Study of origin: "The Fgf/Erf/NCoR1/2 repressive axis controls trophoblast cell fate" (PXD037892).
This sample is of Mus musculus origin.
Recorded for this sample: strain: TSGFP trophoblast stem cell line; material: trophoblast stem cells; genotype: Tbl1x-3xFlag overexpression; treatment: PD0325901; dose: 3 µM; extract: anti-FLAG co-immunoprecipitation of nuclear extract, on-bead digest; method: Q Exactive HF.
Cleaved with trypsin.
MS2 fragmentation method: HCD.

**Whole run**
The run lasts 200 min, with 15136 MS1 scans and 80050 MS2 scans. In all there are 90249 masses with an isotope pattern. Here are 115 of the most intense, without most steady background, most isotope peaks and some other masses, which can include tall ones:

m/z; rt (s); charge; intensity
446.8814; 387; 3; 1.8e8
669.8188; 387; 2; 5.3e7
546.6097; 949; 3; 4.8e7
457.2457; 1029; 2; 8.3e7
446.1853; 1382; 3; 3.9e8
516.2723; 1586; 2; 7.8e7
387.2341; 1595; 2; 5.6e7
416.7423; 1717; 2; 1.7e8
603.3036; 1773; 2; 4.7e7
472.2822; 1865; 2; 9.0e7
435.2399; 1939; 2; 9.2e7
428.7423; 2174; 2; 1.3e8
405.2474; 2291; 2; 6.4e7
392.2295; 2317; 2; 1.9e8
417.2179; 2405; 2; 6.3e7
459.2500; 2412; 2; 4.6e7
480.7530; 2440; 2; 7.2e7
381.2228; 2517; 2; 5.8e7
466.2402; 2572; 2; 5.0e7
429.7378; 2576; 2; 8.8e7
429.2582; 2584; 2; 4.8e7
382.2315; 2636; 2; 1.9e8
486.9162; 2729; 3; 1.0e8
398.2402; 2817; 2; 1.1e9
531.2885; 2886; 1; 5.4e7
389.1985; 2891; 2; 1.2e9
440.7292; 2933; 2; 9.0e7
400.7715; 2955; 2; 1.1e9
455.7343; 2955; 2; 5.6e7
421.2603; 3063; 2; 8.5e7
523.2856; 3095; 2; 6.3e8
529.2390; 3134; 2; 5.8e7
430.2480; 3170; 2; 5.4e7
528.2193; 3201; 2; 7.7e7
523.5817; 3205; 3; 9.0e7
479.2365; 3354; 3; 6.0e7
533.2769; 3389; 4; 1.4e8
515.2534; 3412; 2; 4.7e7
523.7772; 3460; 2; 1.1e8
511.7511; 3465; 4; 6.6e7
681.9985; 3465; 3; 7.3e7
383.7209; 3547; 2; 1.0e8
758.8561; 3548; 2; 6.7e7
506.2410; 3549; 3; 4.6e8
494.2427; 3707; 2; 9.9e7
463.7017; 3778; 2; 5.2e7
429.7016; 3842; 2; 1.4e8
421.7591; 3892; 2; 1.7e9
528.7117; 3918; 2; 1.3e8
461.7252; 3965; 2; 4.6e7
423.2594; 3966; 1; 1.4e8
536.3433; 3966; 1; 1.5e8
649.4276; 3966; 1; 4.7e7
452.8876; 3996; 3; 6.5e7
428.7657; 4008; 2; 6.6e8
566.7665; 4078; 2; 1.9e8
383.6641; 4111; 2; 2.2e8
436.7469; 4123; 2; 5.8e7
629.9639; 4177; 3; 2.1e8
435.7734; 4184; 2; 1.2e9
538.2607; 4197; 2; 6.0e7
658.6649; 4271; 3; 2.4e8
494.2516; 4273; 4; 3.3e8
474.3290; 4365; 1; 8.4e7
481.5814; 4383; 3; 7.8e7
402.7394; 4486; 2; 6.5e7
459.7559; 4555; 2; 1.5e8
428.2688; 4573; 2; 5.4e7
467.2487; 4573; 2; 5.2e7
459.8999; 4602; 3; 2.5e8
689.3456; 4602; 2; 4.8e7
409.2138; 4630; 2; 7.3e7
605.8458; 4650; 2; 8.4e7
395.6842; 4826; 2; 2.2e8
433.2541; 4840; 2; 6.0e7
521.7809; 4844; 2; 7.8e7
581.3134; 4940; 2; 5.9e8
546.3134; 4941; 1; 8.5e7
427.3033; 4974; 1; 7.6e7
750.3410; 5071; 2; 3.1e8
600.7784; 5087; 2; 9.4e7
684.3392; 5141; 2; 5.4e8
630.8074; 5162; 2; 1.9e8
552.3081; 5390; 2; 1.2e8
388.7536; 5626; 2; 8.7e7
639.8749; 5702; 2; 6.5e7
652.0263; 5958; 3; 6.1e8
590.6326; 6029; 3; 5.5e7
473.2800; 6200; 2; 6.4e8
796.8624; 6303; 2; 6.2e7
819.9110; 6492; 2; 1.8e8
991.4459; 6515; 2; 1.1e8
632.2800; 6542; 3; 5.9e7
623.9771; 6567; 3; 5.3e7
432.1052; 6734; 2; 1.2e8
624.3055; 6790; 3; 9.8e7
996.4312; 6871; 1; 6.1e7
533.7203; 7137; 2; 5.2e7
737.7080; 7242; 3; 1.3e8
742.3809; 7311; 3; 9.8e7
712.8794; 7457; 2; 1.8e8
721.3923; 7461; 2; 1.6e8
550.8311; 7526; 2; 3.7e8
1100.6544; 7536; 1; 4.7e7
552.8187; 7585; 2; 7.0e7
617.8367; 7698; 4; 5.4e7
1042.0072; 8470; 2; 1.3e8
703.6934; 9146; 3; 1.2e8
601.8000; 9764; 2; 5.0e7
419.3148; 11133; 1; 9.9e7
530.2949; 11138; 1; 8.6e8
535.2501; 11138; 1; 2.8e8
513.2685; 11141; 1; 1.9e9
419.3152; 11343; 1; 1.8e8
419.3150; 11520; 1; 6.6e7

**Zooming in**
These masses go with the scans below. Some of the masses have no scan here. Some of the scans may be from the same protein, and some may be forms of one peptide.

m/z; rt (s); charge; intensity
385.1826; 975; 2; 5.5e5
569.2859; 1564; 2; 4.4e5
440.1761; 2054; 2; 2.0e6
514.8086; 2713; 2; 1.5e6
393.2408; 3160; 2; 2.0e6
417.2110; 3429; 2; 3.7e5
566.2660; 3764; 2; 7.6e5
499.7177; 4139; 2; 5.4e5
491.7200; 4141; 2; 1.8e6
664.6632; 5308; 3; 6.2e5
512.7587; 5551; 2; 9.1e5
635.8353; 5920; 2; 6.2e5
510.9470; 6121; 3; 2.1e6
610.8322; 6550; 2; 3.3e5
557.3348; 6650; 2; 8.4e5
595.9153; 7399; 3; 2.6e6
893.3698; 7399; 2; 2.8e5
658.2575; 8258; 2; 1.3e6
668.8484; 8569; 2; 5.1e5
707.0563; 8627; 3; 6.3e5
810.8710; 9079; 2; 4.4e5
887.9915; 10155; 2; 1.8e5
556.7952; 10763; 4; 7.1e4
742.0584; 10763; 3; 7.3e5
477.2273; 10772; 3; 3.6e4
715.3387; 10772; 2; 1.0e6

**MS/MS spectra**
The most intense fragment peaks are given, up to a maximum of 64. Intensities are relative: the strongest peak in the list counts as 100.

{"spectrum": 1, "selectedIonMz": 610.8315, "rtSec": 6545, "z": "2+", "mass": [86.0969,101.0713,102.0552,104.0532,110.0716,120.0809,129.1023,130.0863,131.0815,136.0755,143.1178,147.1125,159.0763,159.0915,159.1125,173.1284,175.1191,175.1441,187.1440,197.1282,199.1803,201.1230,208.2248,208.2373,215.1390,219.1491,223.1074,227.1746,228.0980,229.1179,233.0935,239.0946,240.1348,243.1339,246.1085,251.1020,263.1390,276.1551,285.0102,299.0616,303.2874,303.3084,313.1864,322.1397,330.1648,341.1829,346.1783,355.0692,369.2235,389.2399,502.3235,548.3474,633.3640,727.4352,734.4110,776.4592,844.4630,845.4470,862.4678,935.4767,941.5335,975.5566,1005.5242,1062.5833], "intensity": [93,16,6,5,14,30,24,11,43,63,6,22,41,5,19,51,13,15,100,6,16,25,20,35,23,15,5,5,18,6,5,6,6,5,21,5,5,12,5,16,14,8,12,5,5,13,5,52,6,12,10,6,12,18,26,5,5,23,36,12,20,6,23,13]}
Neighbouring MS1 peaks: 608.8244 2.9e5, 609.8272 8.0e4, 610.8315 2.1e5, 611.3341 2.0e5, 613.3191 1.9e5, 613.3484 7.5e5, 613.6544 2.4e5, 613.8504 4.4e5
Assignments: y1 +K (147.1125), y2 +E (276.1551), y3 +L (389.2399), y4 +L (502.3235), y5 +M (633.3640), y6 +T (734.4110), y7 +Q (862.4678), y8 +I (975.5566), y9 +S (1062.5833), b2 +SA (159.0763), b3 +S (246.1085), y1-18 (129.1023), y1-17 (130.0863), y7-18 (844.4630), y7-17 (845.4470), b3-18 (228.0980), b4-18 (341.1829), a2 (131.0815), TML internal (346.1783), imm(L/I) (86.0969), imm(Q) (101.0713), imm(E) (102.0552), imm(M) (104.0532)
Best candidate: SASIQTMLLEK, firm, 99%
Protein: Unconventional myosin-XVIIIa (Myo18a, Q9JMH9)

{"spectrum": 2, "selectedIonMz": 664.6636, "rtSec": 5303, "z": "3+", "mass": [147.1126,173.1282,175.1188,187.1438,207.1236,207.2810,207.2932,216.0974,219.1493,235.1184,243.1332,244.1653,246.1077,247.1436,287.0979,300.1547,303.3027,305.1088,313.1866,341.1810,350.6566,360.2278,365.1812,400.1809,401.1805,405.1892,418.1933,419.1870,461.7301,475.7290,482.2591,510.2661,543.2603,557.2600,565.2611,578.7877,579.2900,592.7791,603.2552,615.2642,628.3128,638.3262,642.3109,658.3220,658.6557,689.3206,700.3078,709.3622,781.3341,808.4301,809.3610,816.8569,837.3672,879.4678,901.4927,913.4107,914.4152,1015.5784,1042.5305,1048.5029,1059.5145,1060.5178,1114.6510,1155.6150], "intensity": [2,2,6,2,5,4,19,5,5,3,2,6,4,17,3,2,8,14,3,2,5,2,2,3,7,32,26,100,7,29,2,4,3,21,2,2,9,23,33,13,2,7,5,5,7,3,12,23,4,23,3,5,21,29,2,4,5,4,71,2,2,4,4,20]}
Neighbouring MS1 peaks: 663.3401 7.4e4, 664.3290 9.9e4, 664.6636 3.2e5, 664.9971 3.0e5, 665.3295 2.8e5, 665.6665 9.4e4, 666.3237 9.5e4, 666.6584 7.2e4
Assignments: y1 +R (175.1188), y4 +TAY (510.2661), y5 +Q (638.3262), y6 +A (709.3622), y7 +V (808.4301), y8 +A (879.4678), y9 +Y (1042.5305), y10 +I (1155.6150), b3 +RED (401.1805), b5 +MA (603.2552), b6 +P (700.3078), b6^2 (350.6566), b7 +H (837.3672), b7^2 (419.1870), b8^2 +I (475.7290), b9^2 +Y (557.2600), b10^2 +A (592.7791), b11^2 +V (642.3109), precursor-18^3 (658.6557), PH-28 internal (207.1236), PH internal (235.1184)
Best candidate: REDMAPHIYAVAQTAYR, firm, 99%
Protein: Unconventional myosin-XVIIIa (Myo18a, Q9JMH9)

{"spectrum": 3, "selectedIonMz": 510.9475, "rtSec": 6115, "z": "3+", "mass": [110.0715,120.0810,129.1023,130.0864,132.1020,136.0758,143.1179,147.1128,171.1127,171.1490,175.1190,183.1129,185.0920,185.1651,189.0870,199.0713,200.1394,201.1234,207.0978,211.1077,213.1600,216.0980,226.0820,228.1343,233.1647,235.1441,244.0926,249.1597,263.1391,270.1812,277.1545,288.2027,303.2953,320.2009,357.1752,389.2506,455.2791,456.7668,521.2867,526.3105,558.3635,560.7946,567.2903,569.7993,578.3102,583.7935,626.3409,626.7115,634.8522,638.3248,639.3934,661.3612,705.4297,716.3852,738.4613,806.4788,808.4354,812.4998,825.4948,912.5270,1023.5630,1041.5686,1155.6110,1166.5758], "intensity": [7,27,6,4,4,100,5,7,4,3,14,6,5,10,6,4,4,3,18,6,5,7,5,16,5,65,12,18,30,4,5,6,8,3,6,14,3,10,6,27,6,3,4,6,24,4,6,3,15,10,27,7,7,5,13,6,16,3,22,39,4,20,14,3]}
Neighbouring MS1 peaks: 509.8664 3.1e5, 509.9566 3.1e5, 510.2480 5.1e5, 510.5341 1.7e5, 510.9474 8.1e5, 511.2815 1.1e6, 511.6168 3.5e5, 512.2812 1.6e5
Assignments: y1 +R (175.1190), y2 +L (288.2027), y3 +T (389.2506), y4 +H (526.3105), y5 +L (639.3934), y5^2 (320.2009), y6 +V (738.4613), y7 +S (825.4948), y8 +S (912.5270), y8^2 (456.7668), y9 +E (1041.5686), y9^2 (521.2867), y10 +N (1155.6110), y10^2 (578.3102), y11^2 +L (634.8522), y12^2 +Y (716.3852), b2 +VY (263.1391), y9-18 (1023.5630), y10-17^2 (569.7993), y11-17^2 (626.3409), a2 (235.1441), VL-28 internal (185.1651), LN-28 internal (200.1394), VL internal (213.1600), NE-28 internal (216.0980), NE-18 internal (226.0820), LN internal (228.1343), NE internal (244.0926), YL-28 internal (249.1597), YL internal (277.1545), LNE internal (357.1752), imm(H) (110.0715), imm(Y) (136.0758)
Best candidate: VYLNESSVLHTLR, firm, 99%
Protein: Unconventional myosin-XVIIIa (Myo18a, Q9JMH9)

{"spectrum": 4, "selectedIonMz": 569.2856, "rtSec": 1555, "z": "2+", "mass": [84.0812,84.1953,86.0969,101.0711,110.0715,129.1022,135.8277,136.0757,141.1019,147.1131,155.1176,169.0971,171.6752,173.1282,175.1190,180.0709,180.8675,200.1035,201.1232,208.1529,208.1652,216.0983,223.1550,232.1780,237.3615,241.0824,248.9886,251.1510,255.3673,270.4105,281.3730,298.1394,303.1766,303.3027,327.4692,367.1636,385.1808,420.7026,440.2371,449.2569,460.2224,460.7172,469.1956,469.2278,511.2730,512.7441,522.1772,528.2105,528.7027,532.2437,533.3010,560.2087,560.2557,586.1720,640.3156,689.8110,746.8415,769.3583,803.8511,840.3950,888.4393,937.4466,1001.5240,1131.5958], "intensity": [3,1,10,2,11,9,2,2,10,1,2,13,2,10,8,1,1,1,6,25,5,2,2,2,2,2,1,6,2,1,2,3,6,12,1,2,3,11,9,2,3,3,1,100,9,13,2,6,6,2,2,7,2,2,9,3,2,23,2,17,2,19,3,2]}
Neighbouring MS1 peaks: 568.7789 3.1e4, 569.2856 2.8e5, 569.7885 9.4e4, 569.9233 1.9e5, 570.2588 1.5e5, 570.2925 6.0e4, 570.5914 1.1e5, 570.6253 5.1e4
Assignments: y1 +R (175.1190), y2 +Q (303.1766), y3 +H (440.2371), y4 +A (511.2730), y5 +E (640.3156), y6 +E (769.3583), y6^2 (385.1808), y7 +A (840.3950), y7^2 (420.7026), y8 +P (937.4466), y8^2 (469.2278), y9^2 +S (512.7441), b2 +LS (201.1232), y8-18^2 (460.2224), y8-17^2 (460.7172), a2 (173.1282), PA-28 internal (141.1019), PA internal (169.0971), PAE internal (298.1394), imm(L/I) (86.0969), imm(Q) (101.0711), imm(H) (110.0715)
Best candidate: LSPAEEAHQR, firm, 99%
Protein: a variant or close relative of Unconventional myosin-XVIIIa (Myo18a, Q9JMH9)

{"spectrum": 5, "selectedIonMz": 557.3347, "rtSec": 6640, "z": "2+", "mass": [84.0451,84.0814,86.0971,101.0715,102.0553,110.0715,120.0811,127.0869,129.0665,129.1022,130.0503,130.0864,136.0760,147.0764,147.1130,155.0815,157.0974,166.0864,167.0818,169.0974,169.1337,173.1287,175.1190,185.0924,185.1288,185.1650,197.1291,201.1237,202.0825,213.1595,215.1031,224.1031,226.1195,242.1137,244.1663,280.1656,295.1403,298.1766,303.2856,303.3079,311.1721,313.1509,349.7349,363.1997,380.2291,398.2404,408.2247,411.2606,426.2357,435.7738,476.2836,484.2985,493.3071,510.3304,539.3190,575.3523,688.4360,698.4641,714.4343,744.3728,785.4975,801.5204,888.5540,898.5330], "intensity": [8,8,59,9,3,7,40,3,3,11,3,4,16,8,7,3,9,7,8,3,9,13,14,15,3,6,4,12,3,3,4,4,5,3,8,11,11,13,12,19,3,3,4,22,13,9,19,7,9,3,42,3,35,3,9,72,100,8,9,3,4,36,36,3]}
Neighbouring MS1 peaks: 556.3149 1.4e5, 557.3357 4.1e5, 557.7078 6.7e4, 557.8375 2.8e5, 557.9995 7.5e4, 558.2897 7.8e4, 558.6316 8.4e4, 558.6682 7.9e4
Assignments: y1 +R (175.1190), y3 +ST (363.1997), y4 +L (476.2836), y5 +V (575.3523), y6 +L (688.4360), y7 +L (801.5204), y8 +S (888.5540), y9^2 +P (493.3071), b2 +AG (129.0665), b3 +P (226.1195), b4 +S (313.1509), b5 +L (426.2357), b6 +L (539.3190), y8-18^2 (435.7738), y9-18^2 (484.2985), b4-18 (295.1403), b5-18 (408.2247), a2 (101.0715), a5 (398.2404), GP-28 internal (127.0869), GP internal (155.0815), PS-28 internal (157.0974), PS-18 internal (167.0818), SL-28 internal (173.1287), PS internal (185.0924), LV-28 internal (185.1650), SL internal (201.1237), LV internal (213.1595), GPS-18 internal (224.1031), GPS internal (242.1137), PSL-18 internal (280.1656), PSL internal (298.1766), PSLL internal (411.2606), PSLLV internal (510.3304), imm(L/I) (86.0971)
Best candidate: AGPSLLVLSTR, firm, 99%
Protein: Unconventional myosin-XVIIIa (Myo18a, Q9JMH9)

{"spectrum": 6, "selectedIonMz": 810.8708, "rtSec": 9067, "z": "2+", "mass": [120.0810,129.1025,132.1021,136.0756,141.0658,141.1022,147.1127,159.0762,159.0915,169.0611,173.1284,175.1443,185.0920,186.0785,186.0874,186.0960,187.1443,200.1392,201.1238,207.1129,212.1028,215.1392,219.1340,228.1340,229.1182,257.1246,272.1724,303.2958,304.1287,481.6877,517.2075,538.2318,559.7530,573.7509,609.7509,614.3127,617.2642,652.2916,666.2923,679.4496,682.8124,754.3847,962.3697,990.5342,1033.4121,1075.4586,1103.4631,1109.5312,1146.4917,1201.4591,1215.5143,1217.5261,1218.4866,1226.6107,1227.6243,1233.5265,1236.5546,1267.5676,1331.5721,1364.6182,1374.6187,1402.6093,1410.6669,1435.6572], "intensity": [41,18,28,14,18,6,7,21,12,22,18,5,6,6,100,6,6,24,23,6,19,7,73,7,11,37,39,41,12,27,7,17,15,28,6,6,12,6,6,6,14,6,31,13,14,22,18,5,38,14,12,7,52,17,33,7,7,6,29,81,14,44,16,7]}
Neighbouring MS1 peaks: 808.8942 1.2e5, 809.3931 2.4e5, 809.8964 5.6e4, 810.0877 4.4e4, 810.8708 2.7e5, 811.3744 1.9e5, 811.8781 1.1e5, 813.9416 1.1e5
Assignments: y1 +L (132.1021), y2 +S (219.1340), y11 (1267.5676), y12 +P (1364.6182), y12^2 (682.8124), y13 +A (1435.6572), b2 +AN (186.0874), b3 +A (257.1246), b10 (1103.4631), b11 +D (1218.4866), b11^2 (609.7509), b12 +L (1331.5721), b12^2 (666.2923), b13 +A (1402.6093), y2-18 (201.1238), b2-17 (169.0611), b11-17 (1201.4591), a13 (1374.6187), AS-18 internal (141.0658), AS internal (159.0762), PS internal (185.0920), DL internal (229.1182)
Best candidate: ANAPSC[+45.9877]DRLEDLASL, firm, 99%
Protein: Unconventional myosin-XVIIIa (Myo18a, Q9JMH9)

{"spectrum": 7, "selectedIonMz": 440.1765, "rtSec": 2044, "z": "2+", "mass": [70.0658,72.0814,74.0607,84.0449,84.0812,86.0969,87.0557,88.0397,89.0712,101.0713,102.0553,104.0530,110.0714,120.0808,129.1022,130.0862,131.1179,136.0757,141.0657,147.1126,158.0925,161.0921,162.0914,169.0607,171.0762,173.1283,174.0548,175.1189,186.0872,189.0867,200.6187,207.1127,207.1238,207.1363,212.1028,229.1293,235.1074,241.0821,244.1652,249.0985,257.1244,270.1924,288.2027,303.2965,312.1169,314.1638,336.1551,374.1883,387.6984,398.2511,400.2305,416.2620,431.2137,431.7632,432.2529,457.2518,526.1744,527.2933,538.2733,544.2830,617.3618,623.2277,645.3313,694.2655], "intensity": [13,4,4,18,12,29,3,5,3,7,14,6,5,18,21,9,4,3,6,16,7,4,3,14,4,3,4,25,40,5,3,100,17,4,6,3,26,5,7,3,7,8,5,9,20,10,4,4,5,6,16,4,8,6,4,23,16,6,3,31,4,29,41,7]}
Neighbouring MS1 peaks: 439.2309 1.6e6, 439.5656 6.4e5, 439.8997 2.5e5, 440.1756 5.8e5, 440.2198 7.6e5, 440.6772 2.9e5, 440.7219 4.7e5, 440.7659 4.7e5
Against scan 6, the neutral mass is about 741.39 Da lighter. Shared peaks include scan 6's b2 and b3. Moved by the same mass, divided by the ion's charge: scan 6's y11 to 526.1744 (y4 here), y12 to 623.2277 (y5 here), y12^2 to 312.1169 (y5^2 here), y13 to 694.2655 (y6 here).
Assignments: y1 +R (175.1189), y4 +SC[+45.9877]D (526.1744), y5 +P (623.2277), y5^2 (312.1169), y6 +A (694.2655), b2 +AN (186.0872), b3 +A (257.1244), b2-17 (169.0607), a2 (158.0925), a3 (229.1293), imm(P) (70.0658), imm(N) (87.0557), imm(D) (88.0397)
Best candidate: ANAPSC[+45.9877]DR, good, 95%
Protein: Unconventional myosin-XVIIIa (Myo18a, Q9JMH9)

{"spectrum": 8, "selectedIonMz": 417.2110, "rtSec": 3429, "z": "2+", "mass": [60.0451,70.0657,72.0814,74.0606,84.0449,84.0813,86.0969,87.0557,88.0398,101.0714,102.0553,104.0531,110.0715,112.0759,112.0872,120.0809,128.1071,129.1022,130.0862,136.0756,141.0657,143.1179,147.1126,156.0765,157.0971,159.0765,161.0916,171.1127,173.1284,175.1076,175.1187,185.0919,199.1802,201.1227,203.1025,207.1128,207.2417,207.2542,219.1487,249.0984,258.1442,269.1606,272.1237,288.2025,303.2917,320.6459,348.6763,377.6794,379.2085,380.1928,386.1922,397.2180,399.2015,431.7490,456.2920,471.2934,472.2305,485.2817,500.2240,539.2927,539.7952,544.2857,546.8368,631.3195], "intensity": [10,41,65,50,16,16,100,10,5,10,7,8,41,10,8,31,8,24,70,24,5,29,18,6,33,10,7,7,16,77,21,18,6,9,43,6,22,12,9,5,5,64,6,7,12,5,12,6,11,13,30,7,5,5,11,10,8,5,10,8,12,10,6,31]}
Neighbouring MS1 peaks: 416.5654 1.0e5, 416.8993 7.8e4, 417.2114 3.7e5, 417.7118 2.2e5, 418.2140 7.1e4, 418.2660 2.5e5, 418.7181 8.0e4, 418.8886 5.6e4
Assignments: y2 +HL (269.1606), y3 +Q (397.2180), y4 +F (544.2857), y5 +S (631.3195), b2 +TT (203.1025), y3-18 (379.2085), y3-17 (380.1928), b2-18 (185.0919), b3-18 (272.1237), a1 (74.0606), a2 (175.1076), SFQH internal (500.2240), imm(S) (60.0451), imm(Q-17) (84.0449), imm(L/I) (86.0969), imm(Q) (101.0714), imm(H) (110.0715), imm(F) (120.0809)
Best candidate: TTSFQHL, good, 95%
Protein: Unconventional myosin-XVIIIa (Myo18a, Q9JMH9)

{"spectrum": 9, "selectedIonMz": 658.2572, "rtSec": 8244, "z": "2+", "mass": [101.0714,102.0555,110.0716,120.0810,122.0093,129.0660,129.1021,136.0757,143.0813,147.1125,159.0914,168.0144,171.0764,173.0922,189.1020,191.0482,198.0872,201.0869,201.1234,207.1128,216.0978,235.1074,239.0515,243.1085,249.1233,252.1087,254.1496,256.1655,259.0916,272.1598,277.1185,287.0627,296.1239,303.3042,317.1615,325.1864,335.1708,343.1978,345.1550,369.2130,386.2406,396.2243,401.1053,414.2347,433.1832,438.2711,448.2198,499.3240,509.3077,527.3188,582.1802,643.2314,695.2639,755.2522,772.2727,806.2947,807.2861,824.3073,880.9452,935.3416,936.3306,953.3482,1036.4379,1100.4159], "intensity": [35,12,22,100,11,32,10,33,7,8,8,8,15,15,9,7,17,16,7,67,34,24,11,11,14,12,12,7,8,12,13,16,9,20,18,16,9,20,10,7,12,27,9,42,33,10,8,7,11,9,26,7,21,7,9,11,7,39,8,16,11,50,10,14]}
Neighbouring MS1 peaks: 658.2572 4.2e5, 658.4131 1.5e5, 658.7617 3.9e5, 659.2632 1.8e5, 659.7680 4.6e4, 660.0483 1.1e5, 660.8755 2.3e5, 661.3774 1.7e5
Assignments: y2 +NY (296.1239), y3 +H (433.1832), y4 +C[+45.9877] (582.1802), y5 +L (695.2639), y6 +E (824.3073), y7 +E (953.3482), y8 +F (1100.4159), b2 +GA (129.0660), b3 +S (216.0978), y6-18 (806.2947), y6-17 (807.2861), y7-18 (935.3416), y7-17 (936.3306), b3-18 (198.0872), b4-18 (345.1550), a2 (101.0714), SF-28 internal (207.1128), SF internal (235.1074), FE-28 internal (249.1233), HN internal (252.1087), EE internal (259.0916), FE internal (277.1185), C[+45.9877]H internal (287.0627), C[+45.9877]HN internal (401.1053), imm(E) (102.0555), imm(H) (110.0716), imm(F) (120.0810), imm(Y) (136.0757)
Best candidate: GASFEELC[+45.9877]HNY, firm, 99%
Protein: Unconventional myosin-XVIIIa (Myo18a, Q9JMH9)

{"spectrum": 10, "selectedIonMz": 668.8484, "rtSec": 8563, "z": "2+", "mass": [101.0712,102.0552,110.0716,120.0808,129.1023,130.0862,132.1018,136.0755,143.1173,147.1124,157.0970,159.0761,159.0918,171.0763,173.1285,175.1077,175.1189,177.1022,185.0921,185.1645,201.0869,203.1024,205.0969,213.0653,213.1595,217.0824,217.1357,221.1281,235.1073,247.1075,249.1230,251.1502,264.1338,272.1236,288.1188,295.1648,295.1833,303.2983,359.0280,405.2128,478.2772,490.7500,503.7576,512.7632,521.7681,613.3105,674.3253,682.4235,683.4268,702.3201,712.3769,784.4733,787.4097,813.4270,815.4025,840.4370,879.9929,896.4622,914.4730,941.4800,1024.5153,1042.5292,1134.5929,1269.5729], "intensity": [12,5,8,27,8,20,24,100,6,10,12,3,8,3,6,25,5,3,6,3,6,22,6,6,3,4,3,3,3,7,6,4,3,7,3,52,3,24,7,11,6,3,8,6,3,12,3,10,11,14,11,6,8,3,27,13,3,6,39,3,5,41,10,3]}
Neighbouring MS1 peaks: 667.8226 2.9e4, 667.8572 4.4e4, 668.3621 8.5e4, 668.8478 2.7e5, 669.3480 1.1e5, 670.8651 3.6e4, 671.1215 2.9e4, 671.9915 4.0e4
Assignments: y1 +L (132.1018), y2 +Y (295.1648), y9 (1134.5929), b2 +TT (203.1024), b6 (702.3201), b7 +L (815.4025), b8 +V (914.4730), b9 +Q (1042.5292), b9^2 (521.7681), y3-18 (405.2128), b2-18 (185.0921), b3-18 (272.1236), b8-18 (896.4622), b9-18 (1024.5153), b9-18^2 (512.7632), a2 (175.1077), a6 (674.3253), a7 (787.4097), LV-28 internal (185.1645), LV internal (213.1595), SF internal (235.1073), HL internal (251.1502), QHLV internal (478.2772), imm(Q) (101.0712), imm(H) (110.0716), imm(F) (120.0808), imm(Y) (136.0755)
Best candidate: TTSFQHLVQYL, firm, 99%
Protein: Unconventional myosin-XVIIIa (Myo18a, Q9JMH9)

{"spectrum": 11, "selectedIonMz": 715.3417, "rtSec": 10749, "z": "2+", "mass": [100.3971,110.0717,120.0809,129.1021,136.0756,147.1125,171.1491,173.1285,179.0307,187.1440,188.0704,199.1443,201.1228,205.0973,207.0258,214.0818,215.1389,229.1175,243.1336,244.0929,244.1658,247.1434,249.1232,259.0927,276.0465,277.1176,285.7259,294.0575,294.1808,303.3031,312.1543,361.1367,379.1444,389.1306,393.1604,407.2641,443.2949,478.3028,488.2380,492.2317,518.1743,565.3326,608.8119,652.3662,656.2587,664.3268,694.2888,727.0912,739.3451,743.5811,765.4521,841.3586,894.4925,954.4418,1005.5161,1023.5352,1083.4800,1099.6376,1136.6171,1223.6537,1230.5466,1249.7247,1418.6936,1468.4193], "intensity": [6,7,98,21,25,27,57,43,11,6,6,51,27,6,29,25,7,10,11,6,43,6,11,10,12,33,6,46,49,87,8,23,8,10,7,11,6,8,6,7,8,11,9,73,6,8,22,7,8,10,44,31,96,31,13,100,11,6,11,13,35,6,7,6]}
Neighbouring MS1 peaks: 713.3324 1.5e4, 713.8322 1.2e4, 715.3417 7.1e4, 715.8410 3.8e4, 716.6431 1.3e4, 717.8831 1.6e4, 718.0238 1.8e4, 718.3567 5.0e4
Assignments: y1 +K (147.1125), y2 +F (294.1808), y3 +I (407.2641), y4 +A (478.3028), y5 +S (565.3326), y6 +S (652.3662), y7 +L (765.4521), y8 +E (894.4925), y9 +E (1023.5352), y10 +L (1136.6171), y11 +S (1223.6537), b2 +GC[+45.9877] (207.0258), b3 +S (294.0575), y1-18 (129.1021), y9-18 (1005.5161), b3-18 (276.0465), b4-18 (389.1306), b5-18 (518.1743), a2 (179.0307), SL-28 internal (173.1285), SL internal (201.1228), LE-28 internal (215.1389), LE internal (243.1336), EE internal (259.0927), imm(F) (120.0809)
Best candidate: GC[+45.9877]SLEELSSAIFK, firm, 99%
Protein: Unconventional myosin-XVIIIa (Myo18a, Q9JMH9)

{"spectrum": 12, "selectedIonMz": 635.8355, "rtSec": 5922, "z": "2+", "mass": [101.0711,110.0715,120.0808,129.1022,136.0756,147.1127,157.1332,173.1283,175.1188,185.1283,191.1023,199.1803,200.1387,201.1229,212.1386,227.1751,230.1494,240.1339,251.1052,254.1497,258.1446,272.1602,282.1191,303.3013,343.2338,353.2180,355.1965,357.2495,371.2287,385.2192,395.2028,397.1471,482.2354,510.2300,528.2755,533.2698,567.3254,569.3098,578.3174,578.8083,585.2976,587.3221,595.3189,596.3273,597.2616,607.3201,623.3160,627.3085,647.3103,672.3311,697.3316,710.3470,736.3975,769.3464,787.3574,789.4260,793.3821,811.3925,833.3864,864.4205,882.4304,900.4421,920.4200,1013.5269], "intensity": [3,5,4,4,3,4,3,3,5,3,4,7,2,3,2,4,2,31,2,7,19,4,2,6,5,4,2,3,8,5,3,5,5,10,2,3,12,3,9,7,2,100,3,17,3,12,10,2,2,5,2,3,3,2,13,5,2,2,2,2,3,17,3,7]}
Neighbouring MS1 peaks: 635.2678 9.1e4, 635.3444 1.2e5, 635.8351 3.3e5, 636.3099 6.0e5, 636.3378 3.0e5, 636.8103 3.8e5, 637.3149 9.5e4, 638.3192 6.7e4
Assignments: y2 +TA (191.1023), y5 +HLS (528.2755), y6 +G (585.2976), y7 +S (672.3311), y8 +D (787.3574), y9 +L (900.4421), y10 +I (1013.5269), y12^2 +SI (607.3201), b3 +GSI (258.1446), b4 +I (371.2287), y8-18 (769.3464), y9-18 (882.4304), b3-18 (240.1339), b4-18 (353.2180), a3 (230.1494), a4 (343.2338), SGH internal (282.1191), SGHL internal (395.2028), DSGH internal (397.1471), imm(H) (110.0715)
Best candidate: GSIILDSGHLSTA, firm, 99%
Protein: Unconventional myosin-XVIIIa (Myo18a, Q9JMH9)

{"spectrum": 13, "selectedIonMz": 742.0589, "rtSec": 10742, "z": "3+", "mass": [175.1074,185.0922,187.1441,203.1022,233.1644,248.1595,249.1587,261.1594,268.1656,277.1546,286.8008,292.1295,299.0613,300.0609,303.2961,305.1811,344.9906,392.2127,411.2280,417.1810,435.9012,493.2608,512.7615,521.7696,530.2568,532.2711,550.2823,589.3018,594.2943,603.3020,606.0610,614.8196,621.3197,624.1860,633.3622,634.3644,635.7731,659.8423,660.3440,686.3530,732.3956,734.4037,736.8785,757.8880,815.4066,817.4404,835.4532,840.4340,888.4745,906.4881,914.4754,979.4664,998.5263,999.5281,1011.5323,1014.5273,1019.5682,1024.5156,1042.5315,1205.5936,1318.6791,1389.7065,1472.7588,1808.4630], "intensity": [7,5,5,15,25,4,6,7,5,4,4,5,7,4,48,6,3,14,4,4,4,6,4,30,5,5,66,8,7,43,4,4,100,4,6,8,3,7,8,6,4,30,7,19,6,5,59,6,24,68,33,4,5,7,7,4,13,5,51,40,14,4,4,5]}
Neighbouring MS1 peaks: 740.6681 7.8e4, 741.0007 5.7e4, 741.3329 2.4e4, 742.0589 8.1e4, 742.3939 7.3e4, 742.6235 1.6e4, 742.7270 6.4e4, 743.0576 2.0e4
Relative to scan 10, the neutral mass is about 887.47 Da heavier. Shared peaks include that scan's b2, b7, b8, b9 and b9^2. Moved by the same mass: that scan's y1 to 1019.5682 (y11 here).
Assignments: y2 +TK (248.1595), y3 +G (305.1811), y4 +S (392.2127), y5 +T (493.2608), y6 +G (550.2823), y7 +A (621.3197), y8 +I (734.4037), y9 +T (835.4532), y10 +A (906.4881), y11 +L (1019.5682), y19^2 (1011.5323), b2 +TT (203.1022), b7 (815.4066), b8 +V (914.4754), b9 +Q (1042.5315), b9^2 (521.7696), b10 +Y (1205.5936), b10^2 (603.3020), b11 +L (1318.6791), b11^2 (659.8423), b12 +A (1389.7065), y6-18 (532.2711), y9-18 (817.4404), y10-18 (888.4745), b2-18 (185.0922), b9-18 (1024.5156), b9-18^2 (512.7615), b10-18^2 (594.2943), b12-18^2 (686.3530), b13-18 (1472.7588), b13-18^2 (736.8785), a2 (175.1074), YL-28 internal (249.1587), YL internal (277.1546), QY internal (292.1295), b11^2 isotope (660.3440)
Best candidate: TTSFQHLVQYLATIAGTSGTK, firm, 99%
Protein: Unconventional myosin-XVIIIa (Myo18a, Q9JMH9)

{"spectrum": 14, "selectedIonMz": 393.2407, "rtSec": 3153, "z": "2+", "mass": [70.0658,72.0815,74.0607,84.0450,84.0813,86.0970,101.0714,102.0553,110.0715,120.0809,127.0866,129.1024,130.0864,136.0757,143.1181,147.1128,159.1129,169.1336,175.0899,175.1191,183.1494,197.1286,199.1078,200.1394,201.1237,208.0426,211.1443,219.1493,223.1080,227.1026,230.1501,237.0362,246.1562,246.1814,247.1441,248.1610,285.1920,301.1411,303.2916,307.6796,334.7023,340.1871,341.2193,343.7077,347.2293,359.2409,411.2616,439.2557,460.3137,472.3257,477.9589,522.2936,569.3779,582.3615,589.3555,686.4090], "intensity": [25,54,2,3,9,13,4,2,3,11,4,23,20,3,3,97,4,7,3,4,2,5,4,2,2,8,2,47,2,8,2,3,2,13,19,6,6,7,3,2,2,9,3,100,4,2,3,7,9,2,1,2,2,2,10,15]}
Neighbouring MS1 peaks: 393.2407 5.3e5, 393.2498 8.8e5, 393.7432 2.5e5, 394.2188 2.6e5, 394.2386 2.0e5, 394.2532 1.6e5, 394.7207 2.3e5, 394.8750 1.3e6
Assignments: y1 +K (147.1128), y2 +T (248.1610), y3 +V (347.2293), y4 +L (460.3137), y5 +E (589.3555), y6 +P (686.4090), y6^2 (343.7077), b2 +VP (197.1286), b4 +EL (439.2557), y1-18 (129.1024), y1-17 (130.0864), y2-18 (230.1501), y6-18^2 (334.7023), a2 (169.1336), a4 (411.2616), PE-28 internal (199.1078), VT internal (201.1237), PE internal (227.1026), PEL internal (340.1871), imm(P) (70.0658), imm(V) (72.0815), imm(T) (74.0607), imm(E-18) (84.0450), imm(K-17) (84.0813), imm(L/I) (86.0970), imm(E) (102.0553)
Best candidate: VPELVTK, firm, 99%
Protein: Unconventional myosin-XVIIIa (Myo18a, Q9JMH9)

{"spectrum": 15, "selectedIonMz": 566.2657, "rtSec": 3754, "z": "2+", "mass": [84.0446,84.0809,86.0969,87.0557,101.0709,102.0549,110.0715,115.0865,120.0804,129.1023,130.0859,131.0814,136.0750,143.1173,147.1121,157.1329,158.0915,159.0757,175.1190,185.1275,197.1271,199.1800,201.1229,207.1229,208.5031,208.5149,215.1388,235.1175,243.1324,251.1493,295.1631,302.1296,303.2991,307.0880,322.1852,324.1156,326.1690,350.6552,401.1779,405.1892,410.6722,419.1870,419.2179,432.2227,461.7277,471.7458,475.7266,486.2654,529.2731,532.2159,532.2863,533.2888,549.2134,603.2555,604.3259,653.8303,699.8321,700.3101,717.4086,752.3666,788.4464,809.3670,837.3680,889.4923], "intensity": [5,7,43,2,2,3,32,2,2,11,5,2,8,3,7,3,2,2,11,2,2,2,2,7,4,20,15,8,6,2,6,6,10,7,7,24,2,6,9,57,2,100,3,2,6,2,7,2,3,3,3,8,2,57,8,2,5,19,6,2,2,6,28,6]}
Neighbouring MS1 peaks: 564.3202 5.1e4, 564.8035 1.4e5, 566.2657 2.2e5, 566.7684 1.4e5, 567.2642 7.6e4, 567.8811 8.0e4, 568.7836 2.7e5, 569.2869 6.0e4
Against scan 2, the neutral mass is about 860.45 Da lighter. Shared peaks include scan 2's b3, b5, b6, b6^2, b7, b7^2 and b8^2. Shifted by that mass: scan 2's y10 to 295.1631 (y2 here).
Assignments: y2 +IY (295.1631), y3 +H (432.2227), y4 +P (529.2731), b3 +RED (401.1779), b4 +M (532.2159), b5 +A (603.2555), b5^2 (302.1296), b6 +P (700.3101), b6^2 (350.6552), b7 +H (837.3680), b7^2 (419.1870), b8^2 +I (475.7266), b7-17^2 (410.6722), a7 (809.3670), PH-28 internal (207.1229), PH internal (235.1175), HI internal (251.1493), imm(E-18) (84.0446), imm(L/I) (86.0969), imm(E) (102.0549), imm(H) (110.0715), imm(Y) (136.0750)
Best candidate: REDMAPHIY, firm, 98%
Protein: Unconventional myosin-XVIIIa (Myo18a, Q9JMH9)

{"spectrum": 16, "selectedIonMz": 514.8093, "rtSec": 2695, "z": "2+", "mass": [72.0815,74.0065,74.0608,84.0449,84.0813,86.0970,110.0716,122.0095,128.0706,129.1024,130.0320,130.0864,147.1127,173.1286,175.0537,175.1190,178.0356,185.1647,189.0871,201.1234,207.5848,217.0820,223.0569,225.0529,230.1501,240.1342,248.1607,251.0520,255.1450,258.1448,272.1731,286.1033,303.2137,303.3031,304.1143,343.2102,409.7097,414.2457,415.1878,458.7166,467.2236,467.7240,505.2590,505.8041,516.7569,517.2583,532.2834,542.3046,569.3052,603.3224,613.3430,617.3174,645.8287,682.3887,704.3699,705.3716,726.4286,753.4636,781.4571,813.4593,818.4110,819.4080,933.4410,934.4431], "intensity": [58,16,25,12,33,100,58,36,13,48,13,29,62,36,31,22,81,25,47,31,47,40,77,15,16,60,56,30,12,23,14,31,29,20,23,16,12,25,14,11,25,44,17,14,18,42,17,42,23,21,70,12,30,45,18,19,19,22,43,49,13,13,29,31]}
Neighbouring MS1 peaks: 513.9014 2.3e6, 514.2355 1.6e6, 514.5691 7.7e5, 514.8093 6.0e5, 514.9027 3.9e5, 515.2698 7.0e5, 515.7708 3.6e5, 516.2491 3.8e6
Against scan 14, the neutral mass is about 243.14 Da heavier. The peaks in common include that scan's y1 and y2. Shifted by that mass: scan 14's b4 to 682.3887 (b6 here).
Assignments: y1 +K (147.1127), y2 +T (248.1607), b3 +SRV (343.2102), b5 +PE (569.3052), b6 +L (682.3887), b7 +V (781.4571), y1-18 (129.1024), y1-17 (130.0864), y2-18 (230.1501), a7 (753.4636), precursor-18^2 (505.8041), imm(V) (72.0815), imm(T) (74.0608), imm(E-18) (84.0449), imm(K-17) (84.0813), imm(L/I) (86.0970)
Best candidate: SRVPELVTK, firm, 99%
Protein: Unconventional myosin-XVIIIa (Myo18a, Q9JMH9)

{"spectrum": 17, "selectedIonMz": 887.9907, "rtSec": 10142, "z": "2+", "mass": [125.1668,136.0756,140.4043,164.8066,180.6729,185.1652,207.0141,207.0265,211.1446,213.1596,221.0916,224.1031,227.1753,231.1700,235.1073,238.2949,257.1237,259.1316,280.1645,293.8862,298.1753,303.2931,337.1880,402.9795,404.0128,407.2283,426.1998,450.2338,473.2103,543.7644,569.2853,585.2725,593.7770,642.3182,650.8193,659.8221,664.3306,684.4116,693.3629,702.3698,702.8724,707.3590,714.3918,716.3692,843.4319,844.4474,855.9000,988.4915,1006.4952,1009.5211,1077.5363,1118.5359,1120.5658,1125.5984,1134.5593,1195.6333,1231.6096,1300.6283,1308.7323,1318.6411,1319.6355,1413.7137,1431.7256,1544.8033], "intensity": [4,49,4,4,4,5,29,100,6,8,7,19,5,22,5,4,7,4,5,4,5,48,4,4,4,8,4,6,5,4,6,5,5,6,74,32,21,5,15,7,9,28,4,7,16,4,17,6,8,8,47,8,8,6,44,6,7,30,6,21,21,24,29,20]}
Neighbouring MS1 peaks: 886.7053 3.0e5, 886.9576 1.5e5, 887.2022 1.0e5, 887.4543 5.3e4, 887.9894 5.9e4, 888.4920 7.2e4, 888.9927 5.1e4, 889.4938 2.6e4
Assignments: y2 +VL (231.1700), b2 +YG (221.0916), b8 (843.4319), b9 +Y (1006.4952), b10 +A (1077.5363), b11 +G (1134.5593), b12 +P (1231.6096), b13 +S (1318.6411), b13^2 (659.8221), b14 +L (1431.7256), b14^2 (716.3692), b15 +L (1544.8033), y2-18 (213.1596), b9-18 (988.4915), b13-18 (1300.6283), b13-18^2 (650.8193), b14-18 (1413.7137), b14-18^2 (707.3590), LL internal (227.1753), YA internal (235.1073), PSL-18 internal (280.1645), PSL internal (298.1753), HTYA internal (473.2103), imm(Y) (136.0756), b13 isotope (1319.6355)
Best candidate: YGASLLHTYAGPSLLVL, firm, 99%
Protein: Unconventional myosin-XVIIIa (Myo18a, Q9JMH9)

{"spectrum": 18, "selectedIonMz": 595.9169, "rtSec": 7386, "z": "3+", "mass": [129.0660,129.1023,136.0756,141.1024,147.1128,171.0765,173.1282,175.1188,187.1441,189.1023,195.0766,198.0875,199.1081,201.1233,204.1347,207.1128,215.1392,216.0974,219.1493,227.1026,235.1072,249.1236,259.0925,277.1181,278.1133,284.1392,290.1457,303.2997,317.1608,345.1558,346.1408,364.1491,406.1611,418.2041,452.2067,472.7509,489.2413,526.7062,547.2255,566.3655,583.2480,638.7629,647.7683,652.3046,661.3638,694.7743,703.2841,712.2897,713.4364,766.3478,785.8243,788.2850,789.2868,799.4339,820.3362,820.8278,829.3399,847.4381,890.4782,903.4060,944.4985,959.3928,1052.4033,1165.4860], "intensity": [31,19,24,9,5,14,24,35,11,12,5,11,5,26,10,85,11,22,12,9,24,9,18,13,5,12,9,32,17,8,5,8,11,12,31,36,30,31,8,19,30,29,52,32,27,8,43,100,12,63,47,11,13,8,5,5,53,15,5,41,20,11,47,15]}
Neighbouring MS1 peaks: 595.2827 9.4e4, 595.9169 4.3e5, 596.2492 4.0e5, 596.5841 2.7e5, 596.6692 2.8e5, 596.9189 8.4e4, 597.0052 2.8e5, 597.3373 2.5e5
Compared with scan 9, this peptide measures about 470.23 Da heavier. Recurring here: that scan's b2 and b3. Shifted by that mass: that scan's y2 to 766.3478 (y6 here), y3 to 903.4060 (y7 here), y4 to 1052.4033 (y8 here), y5 to 1165.4860 (y9 here).
Assignments: y1 +R (175.1188), y2 +D (290.1457), y3 +Q (418.2041), y4 +A (489.2413), y5 +Y (652.3046), y6 +N (766.3478), y7 +H (903.4060), y7^2 (452.2067), y8 +C[+45.9877] (1052.4033), y8^2 (526.7062), y9 +L (1165.4860), y9^2 (583.2480), y10^2 +E (647.7683), y11^2 +E (712.2897), y12^2 +F (785.8243), y13^2 +S (829.3399), b2 +GA (129.0660), b3 +S (216.0974), y10-18^2 (638.7629), y11-18^2 (703.2841), y13-18^2 (820.3362), y13-17^2 (820.8278), b3-18 (198.0875), b4-18 (345.1558), SF-28 internal (207.1128), SF internal (235.1072), FE-28 internal (249.1236), EE internal (259.0925), FE internal (277.1181), NY internal (278.1133), SFE-18 internal (346.1408), SFE internal (364.1491), FEE internal (406.1611), imm(Y) (136.0756)
Best candidate: GASFEELC[+45.9877]HNYAQDR, firm, 99%
Protein: Unconventional myosin-XVIIIa (Myo18a, Q9JMH9)

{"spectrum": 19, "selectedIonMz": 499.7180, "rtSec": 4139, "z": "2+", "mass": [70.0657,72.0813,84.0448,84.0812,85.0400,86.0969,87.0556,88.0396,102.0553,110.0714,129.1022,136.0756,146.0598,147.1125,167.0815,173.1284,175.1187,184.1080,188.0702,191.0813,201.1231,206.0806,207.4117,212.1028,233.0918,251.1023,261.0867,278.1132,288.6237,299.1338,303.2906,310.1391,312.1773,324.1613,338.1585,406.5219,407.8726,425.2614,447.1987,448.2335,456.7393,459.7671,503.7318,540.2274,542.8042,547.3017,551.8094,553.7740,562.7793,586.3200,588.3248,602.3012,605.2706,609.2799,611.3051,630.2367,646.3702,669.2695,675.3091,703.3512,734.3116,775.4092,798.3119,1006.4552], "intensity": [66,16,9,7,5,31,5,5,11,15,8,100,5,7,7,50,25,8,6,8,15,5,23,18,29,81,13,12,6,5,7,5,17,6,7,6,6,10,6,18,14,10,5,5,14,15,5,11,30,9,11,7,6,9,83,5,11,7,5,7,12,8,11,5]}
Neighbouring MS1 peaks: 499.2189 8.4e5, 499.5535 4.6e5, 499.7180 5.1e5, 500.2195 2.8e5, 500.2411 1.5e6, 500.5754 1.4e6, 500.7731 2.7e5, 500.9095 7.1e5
Assignments: y1 +R (175.1187), y4 +M[+15.9949]SM (540.2274), y5 +E (669.2695), y6 +E (798.3119), b2 +SL (201.1231), y5-64 (605.2706), y6-64 (734.3116), y7-18^2 (447.1987), a2 (173.1284), imm(E-18) (84.0448), imm(L/I) (86.0969), imm(E) (102.0553)
Best candidate: SLEEM[+15.9949]SMR, tentative, 60% or SLEEMSM[+15.9949]R, tentative, 40%
The site of the modification is ambiguous.
Protein: Unconventional myosin-XVIIIa (Myo18a, Q9JMH9)
Likely also present: YNPPDHEVVAMAR (3+), giving b2 (278.1132), y4 (448.2335), y5 (547.3017), y6 (646.3702), y7 (775.4092)

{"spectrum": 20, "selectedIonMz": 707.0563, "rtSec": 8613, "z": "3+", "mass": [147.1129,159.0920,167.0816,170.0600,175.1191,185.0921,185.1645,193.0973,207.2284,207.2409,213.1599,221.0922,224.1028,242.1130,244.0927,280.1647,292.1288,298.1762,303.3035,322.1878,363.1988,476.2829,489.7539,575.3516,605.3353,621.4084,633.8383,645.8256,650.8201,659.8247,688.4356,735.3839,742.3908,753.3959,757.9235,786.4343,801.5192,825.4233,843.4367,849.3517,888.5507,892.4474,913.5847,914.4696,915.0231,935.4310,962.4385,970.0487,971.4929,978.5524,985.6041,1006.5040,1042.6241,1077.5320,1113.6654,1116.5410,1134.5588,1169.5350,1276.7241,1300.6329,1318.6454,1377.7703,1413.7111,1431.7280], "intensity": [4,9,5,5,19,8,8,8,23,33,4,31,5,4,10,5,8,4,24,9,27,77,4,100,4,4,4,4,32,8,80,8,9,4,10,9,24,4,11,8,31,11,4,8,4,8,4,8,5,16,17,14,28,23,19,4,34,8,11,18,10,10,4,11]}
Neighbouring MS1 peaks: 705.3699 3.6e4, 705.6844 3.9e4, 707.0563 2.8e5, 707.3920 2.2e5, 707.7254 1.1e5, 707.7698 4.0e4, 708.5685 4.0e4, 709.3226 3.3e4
Against scan 17, the neutral mass is about 344.18 Da heavier. The peaks in common include that scan's b2, b8, b9, b10, b11, b13, b13^2 and b14. Moved by the same mass: that scan's y2 to 575.3516 (y5 here).
Assignments: y1 +R (175.1191), y3 +ST (363.1988), y4 +L (476.2829), y5 +V (575.3516), y6 +L (688.4356), y7 +L (801.5192), y8 +S (888.5507), y9 +P (985.6041), y10 +G (1042.6241), y11 +A (1113.6654), y12 +Y (1276.7241), y13 +T (1377.7703), y14^2 +H (757.9235), y19^2 (978.5524), b2 +YG (221.0922), b3 +A (292.1288), b6 +SLL (605.3353), b7 +H (742.3908), b8 +T (843.4367), b9 +Y (1006.5040), b10 +A (1077.5320), b11 +G (1134.5588), b13 +PS (1318.6454), b13^2 (659.8247), b14 +L (1431.7280), b8-18 (825.4233), b11-18 (1116.5410), b13-18 (1300.6329), b13-18^2 (650.8201), b14-18 (1413.7111), a2 (193.0973), PS-18 internal (167.0816), PS internal (185.0921), LV-28 internal (185.1645), LV internal (213.1599), GPS-18 internal (224.1028), GPS internal (242.1130), PSL-18 internal (280.1647), PSL internal (298.1762)
Best candidate: YGASLLHTYAGPSLLVLSTR, firm, 99%
Protein: Unconventional myosin-XVIIIa (Myo18a, Q9JMH9)

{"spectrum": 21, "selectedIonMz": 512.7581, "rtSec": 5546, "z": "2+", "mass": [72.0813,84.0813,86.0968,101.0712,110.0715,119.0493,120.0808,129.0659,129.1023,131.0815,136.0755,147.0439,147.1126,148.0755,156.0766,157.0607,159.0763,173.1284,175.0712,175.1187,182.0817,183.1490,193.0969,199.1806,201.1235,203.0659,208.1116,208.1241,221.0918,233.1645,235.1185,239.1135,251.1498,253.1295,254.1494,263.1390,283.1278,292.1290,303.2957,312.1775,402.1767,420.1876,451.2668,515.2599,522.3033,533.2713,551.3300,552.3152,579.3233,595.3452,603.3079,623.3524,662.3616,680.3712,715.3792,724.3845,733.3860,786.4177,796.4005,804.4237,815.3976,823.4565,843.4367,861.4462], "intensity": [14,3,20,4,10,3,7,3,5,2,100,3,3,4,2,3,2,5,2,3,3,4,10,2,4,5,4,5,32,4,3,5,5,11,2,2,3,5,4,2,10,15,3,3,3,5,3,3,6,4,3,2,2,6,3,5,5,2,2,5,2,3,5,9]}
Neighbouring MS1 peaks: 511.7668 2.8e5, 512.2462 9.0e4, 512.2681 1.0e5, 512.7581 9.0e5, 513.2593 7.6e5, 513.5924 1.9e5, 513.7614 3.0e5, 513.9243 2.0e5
Compared with scan 20, the neutral mass is about 1094.65 Da lighter. The peaks in common include scan 20's b2, b3 and b8. Shifted by that mass: that scan's y12 to 182.0817 (y1 here), y13 to 283.1278 (y2 here).
Assignments: y1 +Y (182.0817), y2 +T (283.1278), y3 +H (420.1876), y4 +L (533.2713), y6 +SL (733.3860), y7 +A (804.4237), y8 +G (861.4462), b2 +YG (221.0918), b3 +A (292.1290), b8 (843.4367), y3-18 (402.1767), y4-18 (515.2599), y6-18 (715.3792), y7-18 (786.4177), a2 (193.0969), GA-28 internal (101.0712), GA internal (129.0659), AS-28 internal (131.0815), AS internal (159.0763), SL-28 internal (173.1284), SL internal (201.1235), HT internal (239.1135), LH internal (251.1498), SLLH internal (451.2668), imm(L/I) (86.0968), imm(H) (110.0715), imm(Y) (136.0755)
Best candidate: YGASLLHTY, firm, 99%
Protein: Unconventional myosin-XVIIIa (Myo18a, Q9JMH9)

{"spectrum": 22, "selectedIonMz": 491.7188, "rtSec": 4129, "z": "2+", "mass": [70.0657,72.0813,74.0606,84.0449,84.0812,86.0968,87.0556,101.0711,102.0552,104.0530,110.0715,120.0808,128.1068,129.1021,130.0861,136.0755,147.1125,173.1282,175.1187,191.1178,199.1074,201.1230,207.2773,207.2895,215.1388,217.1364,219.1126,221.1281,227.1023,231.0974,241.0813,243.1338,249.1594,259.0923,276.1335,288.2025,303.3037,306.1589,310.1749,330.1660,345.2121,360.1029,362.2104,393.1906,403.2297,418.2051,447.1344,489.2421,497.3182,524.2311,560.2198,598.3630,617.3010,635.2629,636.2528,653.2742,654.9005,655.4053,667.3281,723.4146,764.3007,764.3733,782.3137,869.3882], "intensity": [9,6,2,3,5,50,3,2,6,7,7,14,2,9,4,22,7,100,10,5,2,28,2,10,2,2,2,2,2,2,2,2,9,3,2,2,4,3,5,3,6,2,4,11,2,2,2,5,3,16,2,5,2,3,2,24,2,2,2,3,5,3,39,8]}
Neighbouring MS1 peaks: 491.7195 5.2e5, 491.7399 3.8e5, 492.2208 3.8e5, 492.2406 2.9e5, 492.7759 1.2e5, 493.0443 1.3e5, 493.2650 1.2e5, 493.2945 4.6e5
Assignments: y1 +R (175.1187), y2 +M (306.1589), y3 +S (393.1906), y4 +M (524.2311), y5 +E (653.2742), y6 +E (782.3137), b2 +SL (201.1230), b3 +E (330.1660), y5-18 (635.2629), y5-17 (636.2528), y6-18 (764.3007), a2 (173.1282), LE-28 internal (215.1388), EE-28 internal (231.0974), EE-18 internal (241.0813), LE internal (243.1338), EE internal (259.0923), imm(E-18) (84.0449), imm(L/I) (86.0968), imm(E) (102.0552), imm(M) (104.0530)
Best candidate: SLEEMSMR, firm, 99%
Protein: Unconventional myosin-XVIIIa (Myo18a, Q9JMH9)

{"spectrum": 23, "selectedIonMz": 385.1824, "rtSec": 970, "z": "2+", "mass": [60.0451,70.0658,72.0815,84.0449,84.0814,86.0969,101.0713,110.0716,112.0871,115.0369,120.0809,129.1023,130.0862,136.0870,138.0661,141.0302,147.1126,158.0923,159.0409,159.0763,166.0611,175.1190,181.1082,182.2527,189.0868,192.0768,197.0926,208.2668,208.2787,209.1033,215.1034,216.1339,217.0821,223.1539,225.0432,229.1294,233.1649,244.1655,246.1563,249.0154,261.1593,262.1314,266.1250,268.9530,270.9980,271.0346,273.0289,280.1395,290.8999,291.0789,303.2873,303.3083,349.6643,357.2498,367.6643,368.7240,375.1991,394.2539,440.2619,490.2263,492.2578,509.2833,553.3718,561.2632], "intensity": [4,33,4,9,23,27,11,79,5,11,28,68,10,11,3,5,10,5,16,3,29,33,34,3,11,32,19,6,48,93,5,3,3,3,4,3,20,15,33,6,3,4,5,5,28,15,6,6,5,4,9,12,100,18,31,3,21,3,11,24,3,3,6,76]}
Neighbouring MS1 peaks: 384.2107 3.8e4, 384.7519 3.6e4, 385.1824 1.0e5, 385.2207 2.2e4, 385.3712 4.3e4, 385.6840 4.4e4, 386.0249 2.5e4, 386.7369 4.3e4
Assignments: y1 +R (175.1190), y2 +A (246.1563), y3 +E (375.1991), y4 +D (490.2263), y5 +A (561.2632), y6^2 +H (349.6643), b2 +AH (209.1033), b3 +A (280.1395), y1-17 (158.0923), y2-17 (229.1294), b3-18 (262.1314), a2 (181.1082), imm(E-18) (84.0449), imm(H) (110.0716), imm(R-17) (112.0871)
Best candidate: AHADEAR, firm, 99%
Protein: Unconventional myosin-XVIIIa (Myo18a, Q9JMH9)

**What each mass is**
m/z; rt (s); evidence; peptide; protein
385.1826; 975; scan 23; AHADEAR; Myo18a
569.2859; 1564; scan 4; LSPAEEAHQR; a variant or close relative of Myo18a
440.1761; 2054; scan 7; ANAPSC[+45.9877]DR; Myo18a
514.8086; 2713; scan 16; SRVPELVTK; Myo18a
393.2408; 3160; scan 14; VPELVTK; Myo18a
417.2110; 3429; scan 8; TTSFQHL; Myo18a
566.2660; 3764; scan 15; REDMAPHIY; Myo18a
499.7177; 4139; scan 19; SLEEM[+15.9949]SMR (site uncertain); Myo18a
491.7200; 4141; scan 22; SLEEMSMR; Myo18a
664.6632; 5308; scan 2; REDMAPHIYAVAQTAYR; Myo18a
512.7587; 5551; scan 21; YGASLLHTY; Myo18a
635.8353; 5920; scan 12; GSIILDSGHLSTA; Myo18a
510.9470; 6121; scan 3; VYLNESSVLHTLR; Myo18a
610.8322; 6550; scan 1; SASIQTMLLEK; Myo18a
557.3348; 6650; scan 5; AGPSLLVLSTR; Myo18a
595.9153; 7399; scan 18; GASFEELC[+45.9877]HNYAQDR; Myo18a
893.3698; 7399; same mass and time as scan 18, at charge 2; GASFEELC[+45.9877]HNYAQDR; Myo18a
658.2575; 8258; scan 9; GASFEELC[+45.9877]HNY; Myo18a
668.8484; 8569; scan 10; TTSFQHLVQYL; Myo18a
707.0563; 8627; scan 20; YGASLLHTYAGPSLLVLSTR; Myo18a
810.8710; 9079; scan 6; ANAPSC[+45.9877]DRLEDLASL; Myo18a
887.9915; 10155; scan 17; YGASLLHTYAGPSLLVL; Myo18a
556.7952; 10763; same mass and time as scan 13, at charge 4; TTSFQHLVQYLATIAGTSGTK; Myo18a
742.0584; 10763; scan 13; TTSFQHLVQYLATIAGTSGTK; Myo18a
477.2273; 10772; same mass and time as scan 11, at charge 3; GC[+45.9877]SLEELSSAIFK; Myo18a
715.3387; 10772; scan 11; GC[+45.9877]SLEELSSAIFK; Myo18a

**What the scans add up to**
- Scans 1, 2, 3, 4, 5, 6, 7, 8, 9, 10, 11, 12, 13, 14, 15, 16, 17, 18, 19, 20, 21, 22 and 23: 22 peptides of Unconventional myosin-XVIIIa (Myo18a, Q9JMH9) or of its close relatives.